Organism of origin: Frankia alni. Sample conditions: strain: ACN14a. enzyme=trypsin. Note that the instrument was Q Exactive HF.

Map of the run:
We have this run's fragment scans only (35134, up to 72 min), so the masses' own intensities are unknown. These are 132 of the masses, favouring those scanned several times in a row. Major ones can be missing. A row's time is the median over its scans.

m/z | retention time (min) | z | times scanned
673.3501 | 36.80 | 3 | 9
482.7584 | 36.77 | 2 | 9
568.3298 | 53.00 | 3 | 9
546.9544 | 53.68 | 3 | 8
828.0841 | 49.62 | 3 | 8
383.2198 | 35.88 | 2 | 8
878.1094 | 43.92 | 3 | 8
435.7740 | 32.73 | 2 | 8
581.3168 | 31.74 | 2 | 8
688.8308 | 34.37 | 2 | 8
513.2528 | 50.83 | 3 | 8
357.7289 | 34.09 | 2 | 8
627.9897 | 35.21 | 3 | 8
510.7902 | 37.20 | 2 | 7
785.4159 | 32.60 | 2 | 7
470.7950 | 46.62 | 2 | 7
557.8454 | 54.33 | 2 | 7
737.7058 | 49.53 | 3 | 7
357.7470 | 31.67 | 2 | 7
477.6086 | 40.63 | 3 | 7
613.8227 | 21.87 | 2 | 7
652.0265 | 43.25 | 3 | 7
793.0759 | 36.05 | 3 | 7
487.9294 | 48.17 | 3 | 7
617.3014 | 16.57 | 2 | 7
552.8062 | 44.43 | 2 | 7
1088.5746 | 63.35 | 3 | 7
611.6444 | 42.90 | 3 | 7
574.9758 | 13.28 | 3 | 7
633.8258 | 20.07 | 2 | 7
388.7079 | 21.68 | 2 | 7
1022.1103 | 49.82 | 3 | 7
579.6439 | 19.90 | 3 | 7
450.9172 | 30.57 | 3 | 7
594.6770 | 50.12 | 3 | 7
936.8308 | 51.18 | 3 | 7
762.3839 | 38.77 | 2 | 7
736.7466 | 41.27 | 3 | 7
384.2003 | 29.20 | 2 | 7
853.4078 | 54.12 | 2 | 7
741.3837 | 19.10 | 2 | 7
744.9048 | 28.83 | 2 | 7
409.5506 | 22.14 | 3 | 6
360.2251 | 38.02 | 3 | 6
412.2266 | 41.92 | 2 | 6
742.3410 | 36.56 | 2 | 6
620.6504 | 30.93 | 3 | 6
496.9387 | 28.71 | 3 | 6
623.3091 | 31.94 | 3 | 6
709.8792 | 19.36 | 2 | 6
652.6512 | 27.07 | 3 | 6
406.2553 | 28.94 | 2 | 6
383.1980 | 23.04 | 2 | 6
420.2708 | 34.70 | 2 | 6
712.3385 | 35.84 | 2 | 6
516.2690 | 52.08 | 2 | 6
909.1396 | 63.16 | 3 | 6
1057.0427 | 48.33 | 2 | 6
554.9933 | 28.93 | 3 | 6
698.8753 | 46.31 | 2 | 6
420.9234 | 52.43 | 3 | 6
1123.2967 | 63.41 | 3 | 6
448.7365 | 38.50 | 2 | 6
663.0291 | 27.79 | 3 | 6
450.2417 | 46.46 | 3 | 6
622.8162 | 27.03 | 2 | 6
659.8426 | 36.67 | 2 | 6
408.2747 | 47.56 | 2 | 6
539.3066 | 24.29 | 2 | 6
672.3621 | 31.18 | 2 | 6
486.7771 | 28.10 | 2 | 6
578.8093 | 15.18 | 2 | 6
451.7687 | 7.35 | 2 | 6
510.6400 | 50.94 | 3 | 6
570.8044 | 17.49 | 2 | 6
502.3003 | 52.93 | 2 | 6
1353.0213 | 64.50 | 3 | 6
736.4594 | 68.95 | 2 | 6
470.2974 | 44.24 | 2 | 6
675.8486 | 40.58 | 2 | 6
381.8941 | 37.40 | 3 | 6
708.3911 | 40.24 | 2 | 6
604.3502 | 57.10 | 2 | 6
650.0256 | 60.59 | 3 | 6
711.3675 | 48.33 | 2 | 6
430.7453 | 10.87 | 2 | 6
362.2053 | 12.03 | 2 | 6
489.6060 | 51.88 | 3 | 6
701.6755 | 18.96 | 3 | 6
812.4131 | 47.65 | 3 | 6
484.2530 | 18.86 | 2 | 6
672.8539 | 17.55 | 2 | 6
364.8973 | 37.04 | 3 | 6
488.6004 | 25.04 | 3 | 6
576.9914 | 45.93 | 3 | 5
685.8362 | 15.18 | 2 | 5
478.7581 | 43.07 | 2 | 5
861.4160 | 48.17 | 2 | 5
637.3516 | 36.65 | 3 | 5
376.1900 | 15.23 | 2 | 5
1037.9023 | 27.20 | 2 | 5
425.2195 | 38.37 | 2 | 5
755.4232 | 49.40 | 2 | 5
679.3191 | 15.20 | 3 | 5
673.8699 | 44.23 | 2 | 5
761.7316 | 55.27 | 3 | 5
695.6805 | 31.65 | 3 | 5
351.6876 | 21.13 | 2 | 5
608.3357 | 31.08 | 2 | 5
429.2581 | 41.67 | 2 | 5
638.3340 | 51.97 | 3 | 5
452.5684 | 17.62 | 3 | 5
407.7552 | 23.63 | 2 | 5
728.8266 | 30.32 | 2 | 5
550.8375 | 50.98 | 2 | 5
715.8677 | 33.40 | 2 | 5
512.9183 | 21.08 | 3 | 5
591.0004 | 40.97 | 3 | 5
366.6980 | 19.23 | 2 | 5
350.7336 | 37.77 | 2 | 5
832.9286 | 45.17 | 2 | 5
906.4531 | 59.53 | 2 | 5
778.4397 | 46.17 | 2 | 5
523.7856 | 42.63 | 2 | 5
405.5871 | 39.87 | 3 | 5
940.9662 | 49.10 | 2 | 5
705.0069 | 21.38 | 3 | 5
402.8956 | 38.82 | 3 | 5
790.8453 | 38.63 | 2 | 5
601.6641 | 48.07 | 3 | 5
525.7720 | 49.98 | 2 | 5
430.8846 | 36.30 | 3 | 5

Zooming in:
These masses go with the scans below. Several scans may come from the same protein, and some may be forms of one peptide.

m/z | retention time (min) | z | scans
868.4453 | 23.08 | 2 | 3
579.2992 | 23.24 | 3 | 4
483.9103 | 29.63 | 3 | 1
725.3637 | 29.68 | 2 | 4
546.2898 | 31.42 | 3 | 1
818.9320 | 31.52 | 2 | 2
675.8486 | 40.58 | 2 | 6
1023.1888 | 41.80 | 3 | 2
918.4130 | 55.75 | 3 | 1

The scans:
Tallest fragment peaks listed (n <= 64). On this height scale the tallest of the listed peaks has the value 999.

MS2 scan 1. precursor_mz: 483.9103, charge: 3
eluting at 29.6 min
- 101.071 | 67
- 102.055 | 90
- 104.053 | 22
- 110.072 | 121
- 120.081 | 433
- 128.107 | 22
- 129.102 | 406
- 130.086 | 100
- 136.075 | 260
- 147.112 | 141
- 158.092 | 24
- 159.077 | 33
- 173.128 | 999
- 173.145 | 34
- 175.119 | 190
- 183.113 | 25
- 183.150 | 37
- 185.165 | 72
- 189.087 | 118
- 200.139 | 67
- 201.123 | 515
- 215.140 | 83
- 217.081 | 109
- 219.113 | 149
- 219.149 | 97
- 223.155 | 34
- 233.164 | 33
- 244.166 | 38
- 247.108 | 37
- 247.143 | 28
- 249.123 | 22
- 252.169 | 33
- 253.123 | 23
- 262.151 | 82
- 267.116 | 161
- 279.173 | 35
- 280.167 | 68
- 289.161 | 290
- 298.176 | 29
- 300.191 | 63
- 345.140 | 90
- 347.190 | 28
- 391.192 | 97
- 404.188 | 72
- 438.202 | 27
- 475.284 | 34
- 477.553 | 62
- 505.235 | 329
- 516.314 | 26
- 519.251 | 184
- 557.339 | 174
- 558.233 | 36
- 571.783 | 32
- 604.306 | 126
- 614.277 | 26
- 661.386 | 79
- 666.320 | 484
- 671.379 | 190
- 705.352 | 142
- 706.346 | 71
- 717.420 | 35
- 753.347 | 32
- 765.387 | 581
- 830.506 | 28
Peak identities:
175.119	y1
289.161	y2
404.188	y3
505.235	y4
253.123	y4²⁺
604.306	y5
705.352	y6
217.081	b2
345.140	b3
158.092	y1-NH3
614.277	b6-H2O
189.087	a2
101.071	Imm-Q
102.055	Imm-E
Match: SEQVSTLTVTDNR, 99%
Source protein: Citrate synthase (gltA, Q0RUE9)

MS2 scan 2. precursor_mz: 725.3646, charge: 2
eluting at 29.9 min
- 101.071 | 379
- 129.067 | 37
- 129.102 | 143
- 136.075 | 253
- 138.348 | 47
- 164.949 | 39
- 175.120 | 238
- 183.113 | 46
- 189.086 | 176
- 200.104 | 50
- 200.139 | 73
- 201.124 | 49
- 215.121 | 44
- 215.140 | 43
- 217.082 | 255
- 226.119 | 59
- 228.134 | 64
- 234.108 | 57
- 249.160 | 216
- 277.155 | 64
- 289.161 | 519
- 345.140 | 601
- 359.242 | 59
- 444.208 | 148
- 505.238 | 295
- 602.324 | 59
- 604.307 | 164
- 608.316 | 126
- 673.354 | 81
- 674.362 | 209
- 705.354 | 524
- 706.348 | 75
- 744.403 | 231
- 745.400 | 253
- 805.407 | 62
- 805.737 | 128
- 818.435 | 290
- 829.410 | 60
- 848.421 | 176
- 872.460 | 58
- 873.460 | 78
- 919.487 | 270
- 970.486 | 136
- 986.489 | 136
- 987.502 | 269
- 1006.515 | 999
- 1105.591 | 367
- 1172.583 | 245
The same neutral mass as scan 1, at another charge and at about the same time. Recurring here: that scan's b2, b3, y1, y2, y4, y5 and y6.
Peak identities:
175.120	y1
289.161	y2
505.238	y4
604.307	y5
705.354	y6
818.435	y7
919.487	y8
1006.515	y9
1105.591	y10
217.082	b2
345.140	b3
444.208	b4
608.316	y11-H2O²⁺
189.086	a2
183.113	int(TV-H2O)
200.139	int(QV-CO)
201.124	int(TV)
215.140	int(TL)
228.134	int(QV)
101.071	Imm-Q
Match: SEQVSTLTVTDNR, 99%
Source protein: Citrate synthase (gltA, Q0RUE9)

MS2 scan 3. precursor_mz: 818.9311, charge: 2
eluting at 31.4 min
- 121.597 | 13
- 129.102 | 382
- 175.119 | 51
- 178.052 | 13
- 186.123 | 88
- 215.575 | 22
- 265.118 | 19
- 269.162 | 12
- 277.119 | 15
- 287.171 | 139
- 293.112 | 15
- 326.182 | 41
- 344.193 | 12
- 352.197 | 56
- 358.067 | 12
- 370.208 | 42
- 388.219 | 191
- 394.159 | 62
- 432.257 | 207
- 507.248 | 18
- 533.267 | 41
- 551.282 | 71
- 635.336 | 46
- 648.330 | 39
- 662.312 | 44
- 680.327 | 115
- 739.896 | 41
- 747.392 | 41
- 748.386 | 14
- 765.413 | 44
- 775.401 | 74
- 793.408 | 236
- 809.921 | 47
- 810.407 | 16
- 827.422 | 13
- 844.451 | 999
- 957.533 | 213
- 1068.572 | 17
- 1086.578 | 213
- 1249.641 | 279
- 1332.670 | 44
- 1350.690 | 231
Peak identities:
175.119	y1
432.257	y4
648.330	y6
747.392	y7
844.451	y8
957.533	y9
1086.578	y10
1249.641	y11
1350.690	y12
739.896	y13²⁺
287.171	b3
388.219	b4
551.282	b5
680.327	b6
793.408	b7
827.422	y8-NH3
1068.572	y10-H2O
1332.670	y12-H2O
269.162	b3-H2O
370.208	b4-H2O
533.267	b5-H2O
662.312	b6-H2O
775.401	b7-H2O
765.413	a7
809.921	precursor-H2O²⁺
186.123	int(GK)
265.118	int(TY)
293.112	int(YE)
394.159	int(TYE)
507.248	int(TYEI)
Match: TGKTYEIPVTDGTVR, 99%
Source protein: Citrate synthase (gltA, Q0RUE9)

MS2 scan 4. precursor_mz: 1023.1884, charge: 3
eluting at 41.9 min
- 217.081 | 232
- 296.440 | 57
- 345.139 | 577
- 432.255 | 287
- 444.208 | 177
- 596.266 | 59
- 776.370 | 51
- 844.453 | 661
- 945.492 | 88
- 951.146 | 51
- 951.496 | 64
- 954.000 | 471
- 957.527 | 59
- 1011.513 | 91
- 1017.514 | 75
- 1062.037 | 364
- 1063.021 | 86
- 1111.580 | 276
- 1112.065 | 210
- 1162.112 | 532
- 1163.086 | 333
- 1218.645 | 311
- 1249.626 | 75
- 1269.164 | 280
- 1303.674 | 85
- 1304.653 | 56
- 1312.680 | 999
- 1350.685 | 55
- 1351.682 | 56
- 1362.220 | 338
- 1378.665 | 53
Against scan 3, the neutral mass is about 1430.70 Da heavier. Shared peaks include that scan's y4, y8, y9, y11 and y12.
Peak identities:
432.255	y4
844.453	y8
957.527	y9
1249.626	y11
1350.685	y12
954.000	y17²⁺
1011.513	y18²⁺
1062.037	y19²⁺
1111.580	y20²⁺
1162.112	y21²⁺
1218.645	y22²⁺
1269.164	y23²⁺
1312.680	y24²⁺
1362.220	y25²⁺
217.081	b2
345.139	b3
444.208	b4
945.492	b9
1303.674	y24-H2O²⁺
1017.514	precursor-NH3³⁺
1351.682	y12+i
Match: SEQVSTLTVTDNRTGKTYEIPVTDGTVR, 99%
Source protein: Citrate synthase (gltA, Q0RUE9)

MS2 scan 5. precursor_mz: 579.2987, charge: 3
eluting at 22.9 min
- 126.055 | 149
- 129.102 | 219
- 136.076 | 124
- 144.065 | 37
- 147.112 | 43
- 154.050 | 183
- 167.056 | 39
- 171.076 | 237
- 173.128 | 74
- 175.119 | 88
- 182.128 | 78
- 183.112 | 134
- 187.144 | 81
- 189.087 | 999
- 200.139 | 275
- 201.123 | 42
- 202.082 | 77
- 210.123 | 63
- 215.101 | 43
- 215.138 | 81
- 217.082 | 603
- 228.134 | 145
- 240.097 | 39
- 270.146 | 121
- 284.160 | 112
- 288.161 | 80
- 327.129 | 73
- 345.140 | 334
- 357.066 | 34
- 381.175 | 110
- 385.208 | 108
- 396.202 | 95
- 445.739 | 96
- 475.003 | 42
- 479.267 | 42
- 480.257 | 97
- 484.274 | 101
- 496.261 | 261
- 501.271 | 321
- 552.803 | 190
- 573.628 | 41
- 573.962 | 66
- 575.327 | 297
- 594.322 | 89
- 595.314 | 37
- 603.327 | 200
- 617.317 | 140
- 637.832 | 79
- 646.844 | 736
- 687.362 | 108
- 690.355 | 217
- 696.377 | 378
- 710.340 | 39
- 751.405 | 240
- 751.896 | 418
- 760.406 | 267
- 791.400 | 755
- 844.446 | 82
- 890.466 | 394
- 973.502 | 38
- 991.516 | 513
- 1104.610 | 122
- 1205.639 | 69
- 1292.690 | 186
Against scan 2, this peptide measures about 286.16 Da heavier. Recurring here: that scan's b2 and b3. Moved by the same mass: scan 2's y2 to 575.327 (y5 here), y4 to 791.400 (y7 here), y5 to 890.466 (y8 here), y6 to 991.516 (y9 here), y7 to 1104.610 (y10 here).
Peak identities:
147.112	y1
575.327	y5
690.355	y6
791.400	y7
396.202	y7²⁺
890.466	y8
445.739	y8²⁺
991.516	y9
496.261	y9²⁺
1104.610	y10
552.803	y10²⁺
1205.639	y11
603.327	y11²⁺
1292.690	y12
646.844	y12²⁺
696.377	y13²⁺
760.406	y14²⁺
217.082	b2
345.140	b3
129.102	y1-H2O
973.502	y9-H2O
594.322	y11-H2O²⁺
637.832	y12-H2O²⁺
751.405	y14-H2O²⁺
751.896	y14-NH3²⁺
327.129	b3-H2O
189.087	a2
573.628	precursor-NH3³⁺
173.128	int(TV-CO)
183.112	int(TV-H2O)
187.144	int(TL-CO)
200.139	int(QV-CO)
201.123	int(TV)
215.138	int(TL)
228.134	int(QV)
573.962	precursor-NH3³⁺+i
Match: SEQVSTLTVTDNRTGK, 99%
Source protein: Citrate synthase (gltA, Q0RUE9)

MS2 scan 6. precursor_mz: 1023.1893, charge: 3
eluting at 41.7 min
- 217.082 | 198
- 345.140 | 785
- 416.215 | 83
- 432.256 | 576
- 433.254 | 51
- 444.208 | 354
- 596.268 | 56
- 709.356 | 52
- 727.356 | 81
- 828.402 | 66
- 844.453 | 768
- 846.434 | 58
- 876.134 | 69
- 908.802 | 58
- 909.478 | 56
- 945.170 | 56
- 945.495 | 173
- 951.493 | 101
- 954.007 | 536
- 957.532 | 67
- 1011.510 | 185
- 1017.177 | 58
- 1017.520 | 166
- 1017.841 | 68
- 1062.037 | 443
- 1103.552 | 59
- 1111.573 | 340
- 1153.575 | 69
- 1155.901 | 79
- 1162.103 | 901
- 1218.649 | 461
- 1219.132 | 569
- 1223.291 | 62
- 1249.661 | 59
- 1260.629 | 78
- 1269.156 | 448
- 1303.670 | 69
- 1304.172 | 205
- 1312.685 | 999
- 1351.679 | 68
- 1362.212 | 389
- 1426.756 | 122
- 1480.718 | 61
Same precursor as scan 4 and at about the same time. The peaks in common include that scan's y18²⁺, y19²⁺, y20²⁺, y21²⁺, y22²⁺, y23²⁺, y24²⁺ and y25²⁺.
Peak identities:
432.256	y4
844.453	y8
957.532	y9
1249.661	y11
954.007	y17²⁺
1011.510	y18²⁺
1062.037	y19²⁺
1111.573	y20²⁺
1162.103	y21²⁺
1218.649	y22²⁺
1269.156	y23²⁺
1312.685	y24²⁺
1362.212	y25²⁺
217.082	b2
345.140	b3
444.208	b4
846.434	b8
945.495	b9
1153.575	y21-NH3²⁺
1260.629	y23-NH3²⁺
1303.670	y24-H2O²⁺
1304.172	y24-NH3²⁺
727.356	b7-H2O
828.402	b8-H2O
1103.552	b20-H2O²⁺
416.215	a4
1017.177	precursor-H2O³⁺
1017.520	precursor-NH3³⁺
Match: SEQVSTLTVTDNRTGKTYEIPVTDGTVR, 99%
Source protein: Citrate synthase (gltA, Q0RUE9)

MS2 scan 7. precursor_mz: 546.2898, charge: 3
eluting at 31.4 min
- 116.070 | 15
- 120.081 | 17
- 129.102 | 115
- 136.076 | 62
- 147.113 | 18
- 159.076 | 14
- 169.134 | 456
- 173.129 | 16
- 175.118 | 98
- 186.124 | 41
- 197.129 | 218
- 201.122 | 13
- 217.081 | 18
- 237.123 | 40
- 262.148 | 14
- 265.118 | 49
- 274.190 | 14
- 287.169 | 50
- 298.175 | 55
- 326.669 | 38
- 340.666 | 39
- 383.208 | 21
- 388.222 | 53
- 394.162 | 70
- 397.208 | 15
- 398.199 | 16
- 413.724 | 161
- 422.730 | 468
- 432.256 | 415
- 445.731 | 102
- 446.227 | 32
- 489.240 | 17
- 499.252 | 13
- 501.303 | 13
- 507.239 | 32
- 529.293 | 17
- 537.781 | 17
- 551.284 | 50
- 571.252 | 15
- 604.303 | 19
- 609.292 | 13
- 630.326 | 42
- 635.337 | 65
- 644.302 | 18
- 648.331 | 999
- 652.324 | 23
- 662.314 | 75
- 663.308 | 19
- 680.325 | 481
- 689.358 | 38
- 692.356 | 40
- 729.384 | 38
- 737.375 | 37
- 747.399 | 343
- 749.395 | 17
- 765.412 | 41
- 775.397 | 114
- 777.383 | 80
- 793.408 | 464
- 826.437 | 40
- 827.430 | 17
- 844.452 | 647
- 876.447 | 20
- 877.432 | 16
The same neutral mass as scan 3, at another charge and at about the same time. Recurring here: that scan's b5, b6, b7, y1, y4, y6, y7 and y8.
Peak identities:
175.118	y1
274.190	y2
432.256	y4
648.331	y6
747.399	y7
844.452	y8
422.730	y8²⁺
159.076	b2
287.169	b3
388.222	b4
551.284	b5
680.325	b6
340.666	b6²⁺
793.408	b7
397.208	b7²⁺
445.731	b8²⁺
630.326	y6-H2O
729.384	y7-H2O
826.437	y8-H2O
827.430	y8-NH3
413.724	y8-H2O²⁺
662.314	b6-H2O
775.397	b7-H2O
765.412	a7
169.134	int(PV-CO)
173.129	int(VT-CO)
186.124	int(GK)
197.129	int(PV)
201.122	int(VT)
217.081	int(TD)
237.123	int(TY-CO)
265.118	int(TY)
298.175	int(PVT)
394.162	int(TYE)
136.076	Imm-Y
Match: TGKTYEIPVTDGTVR, 99%
Source protein: Citrate synthase (gltA, Q0RUE9)

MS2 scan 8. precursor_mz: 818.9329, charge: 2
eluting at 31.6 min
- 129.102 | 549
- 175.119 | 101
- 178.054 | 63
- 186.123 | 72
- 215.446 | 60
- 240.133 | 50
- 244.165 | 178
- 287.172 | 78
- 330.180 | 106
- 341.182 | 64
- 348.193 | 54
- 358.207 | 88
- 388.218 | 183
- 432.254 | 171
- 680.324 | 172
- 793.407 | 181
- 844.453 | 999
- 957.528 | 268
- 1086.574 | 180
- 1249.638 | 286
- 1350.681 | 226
Same precursor as scan 3 and at about the same time. Shared peaks include that scan's b7, y1, y4, y8, y9, y10, y11 and y12.
Peak identities:
175.119	y1
432.254	y4
844.453	y8
957.528	y9
1086.574	y10
1249.638	y11
1350.681	y12
287.172	b3
388.218	b4
680.324	b6
793.407	b7
358.207	y3-NH3
186.123	int(GK)
Match: TGKTYEIPVTDGTVR, 99%
Source protein: Citrate synthase (gltA, Q0RUE9)

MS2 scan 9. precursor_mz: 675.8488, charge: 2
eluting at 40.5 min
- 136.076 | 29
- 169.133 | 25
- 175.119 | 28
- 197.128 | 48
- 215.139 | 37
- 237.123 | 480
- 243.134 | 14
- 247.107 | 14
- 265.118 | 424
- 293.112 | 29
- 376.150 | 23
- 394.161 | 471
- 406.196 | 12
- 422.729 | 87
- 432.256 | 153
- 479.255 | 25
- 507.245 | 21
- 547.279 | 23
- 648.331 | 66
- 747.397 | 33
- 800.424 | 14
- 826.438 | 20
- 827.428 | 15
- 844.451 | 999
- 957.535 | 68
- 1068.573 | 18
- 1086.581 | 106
Against scan 7, the neutral mass is about 286.16 Da lighter. Recurring here: scan 7's y1, y4, y6, y7, y8 and y8²⁺. Shifted by that mass: scan 7's b5 to 265.118 (b2 here), b6 to 394.161 (b3 here), b7 to 507.245 (b4 here).
Peak identities:
175.119	y1
432.256	y4
547.279	y5
648.331	y6
747.397	y7
844.451	y8
422.729	y8²⁺
957.535	y9
1086.581	y10
265.118	b2
394.161	b3
507.245	b4
826.438	y8-H2O
827.428	y8-NH3
1068.573	y10-H2O
247.107	b2-H2O
376.150	b3-H2O
237.123	a2
169.133	int(PV-CO)
197.128	int(PV)
215.139	int(EI-CO)
243.134	int(EI)
293.112	int(YE)
406.196	int(YEI)
136.076	Imm-Y
Match: TYEIPVTDGTVR, 99%
Source protein: Citrate synthase (gltA, Q0RUE9)

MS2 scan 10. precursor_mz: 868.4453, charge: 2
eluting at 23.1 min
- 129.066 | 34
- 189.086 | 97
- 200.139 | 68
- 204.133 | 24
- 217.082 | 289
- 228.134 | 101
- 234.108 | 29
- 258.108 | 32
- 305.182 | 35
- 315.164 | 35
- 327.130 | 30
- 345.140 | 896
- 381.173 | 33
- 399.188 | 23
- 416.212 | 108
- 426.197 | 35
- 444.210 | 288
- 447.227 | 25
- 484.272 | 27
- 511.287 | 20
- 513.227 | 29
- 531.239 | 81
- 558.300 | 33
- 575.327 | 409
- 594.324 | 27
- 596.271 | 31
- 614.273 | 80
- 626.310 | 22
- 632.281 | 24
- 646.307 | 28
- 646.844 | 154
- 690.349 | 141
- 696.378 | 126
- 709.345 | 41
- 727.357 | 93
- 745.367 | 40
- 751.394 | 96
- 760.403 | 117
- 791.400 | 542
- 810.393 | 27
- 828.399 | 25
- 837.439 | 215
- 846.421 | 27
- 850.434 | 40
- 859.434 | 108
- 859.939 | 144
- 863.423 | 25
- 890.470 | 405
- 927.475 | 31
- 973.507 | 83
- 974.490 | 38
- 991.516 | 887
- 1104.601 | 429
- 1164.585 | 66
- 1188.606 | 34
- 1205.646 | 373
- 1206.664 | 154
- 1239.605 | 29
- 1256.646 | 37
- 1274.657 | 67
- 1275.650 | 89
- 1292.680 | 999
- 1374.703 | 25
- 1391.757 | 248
The same neutral mass as scan 5, in a different charge state and at about the same time. Shared peaks include scan 5's y8, y9, y10, y11, y12, y12²⁺, y13²⁺ and y14²⁺.
Peak identities:
204.133	y2
305.182	y3
575.327	y5
690.349	y6
791.400	y7
890.470	y8
991.516	y9
1104.601	y10
1205.646	y11
1292.680	y12
646.844	y12²⁺
1391.757	y13
696.378	y13²⁺
760.403	y14²⁺
217.082	b2
345.140	b3
444.210	b4
531.239	b5
745.367	b7
846.421	b8
558.300	y5-NH3
973.507	y9-H2O
974.490	y9-NH3
594.324	y11-H2O²⁺
1274.657	y12-H2O
1275.650	y12-NH3
751.394	y14-H2O²⁺
327.130	b3-H2O
426.197	b4-H2O
513.227	b5-H2O
614.273	b6-H2O
727.357	b7-H2O
927.475	b9-H2O
189.086	a2
416.212	a4
859.434	precursor-H2O²⁺
859.939	precursor-NH3²⁺
200.139	int(QV-CO)
228.134	int(QV)
258.108	int(EQ)
315.164	int(QVS)
Match: SEQVSTLTVTDNRTGK, 99%
Source protein: Citrate synthase (gltA, Q0RUE9)

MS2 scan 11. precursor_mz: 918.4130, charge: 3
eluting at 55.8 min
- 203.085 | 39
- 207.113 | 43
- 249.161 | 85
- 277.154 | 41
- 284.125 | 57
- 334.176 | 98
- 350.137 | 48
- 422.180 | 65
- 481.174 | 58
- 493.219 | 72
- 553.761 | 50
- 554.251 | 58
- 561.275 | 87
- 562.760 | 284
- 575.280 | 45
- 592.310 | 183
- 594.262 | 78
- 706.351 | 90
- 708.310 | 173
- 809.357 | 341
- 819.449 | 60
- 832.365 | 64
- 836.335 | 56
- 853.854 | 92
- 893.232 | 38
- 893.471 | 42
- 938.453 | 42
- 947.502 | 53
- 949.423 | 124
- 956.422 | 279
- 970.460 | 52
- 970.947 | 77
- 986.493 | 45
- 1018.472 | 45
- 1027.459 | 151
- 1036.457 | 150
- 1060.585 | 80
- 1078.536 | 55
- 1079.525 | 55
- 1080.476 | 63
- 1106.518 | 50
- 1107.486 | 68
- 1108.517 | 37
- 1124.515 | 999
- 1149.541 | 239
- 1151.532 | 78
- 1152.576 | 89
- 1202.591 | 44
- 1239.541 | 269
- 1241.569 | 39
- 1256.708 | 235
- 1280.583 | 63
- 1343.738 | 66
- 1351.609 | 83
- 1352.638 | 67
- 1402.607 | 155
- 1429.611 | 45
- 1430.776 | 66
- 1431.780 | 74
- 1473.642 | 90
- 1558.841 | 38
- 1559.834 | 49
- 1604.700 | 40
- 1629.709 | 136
Peak identities:
422.180	y3
493.219	y4
594.262	y5
708.310	y6
809.357	y7
956.422	y8
1027.459	y9
1124.515	y10
562.760	y10²⁺
1239.541	y11
1402.607	y12
1473.642	y13
832.365	b8
1036.457	b10
1149.541	b11
575.280	b11²⁺
1280.583	b12
1351.609	b13
1629.709	b15
1080.476	b20²⁺
1107.486	y10-NH3
553.761	y10-H2O²⁺
554.251	y10-NH3²⁺
203.085	int(MA)
284.125	int(DPA)
350.137	int(AYD)
481.174	int(MAYD)
Match: SIKTGDDDFGLMAYDPAFTNTASC(cam)R, 99%
Source protein: Citrate synthase (gltA, Q0RUE9)

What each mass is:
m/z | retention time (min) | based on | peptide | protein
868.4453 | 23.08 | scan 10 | SEQVSTLTVTDNRTGK | gltA
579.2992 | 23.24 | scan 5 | SEQVSTLTVTDNRTGK | gltA
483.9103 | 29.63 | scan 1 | SEQVSTLTVTDNR | gltA
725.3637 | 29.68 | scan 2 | SEQVSTLTVTDNR | gltA
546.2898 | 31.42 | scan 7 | TGKTYEIPVTDGTVR | gltA
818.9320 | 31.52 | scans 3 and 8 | TGKTYEIPVTDGTVR | gltA
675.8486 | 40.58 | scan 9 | TYEIPVTDGTVR | gltA
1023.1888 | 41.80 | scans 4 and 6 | SEQVSTLTVTDNRTGKTYEIPVTDGTVR | gltA
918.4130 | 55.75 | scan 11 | SIKTGDDDFGLMAYDPAFTNTASC(cam)R | gltA

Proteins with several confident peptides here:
- Scans 1, 2, 3, 4, 5, 6, 7, 8, 9, 10 and 11: 6 peptides of Citrate synthase (gltA, Q0RUE9). These scans cover residues 2-29 and 35-59 of its 455 residues.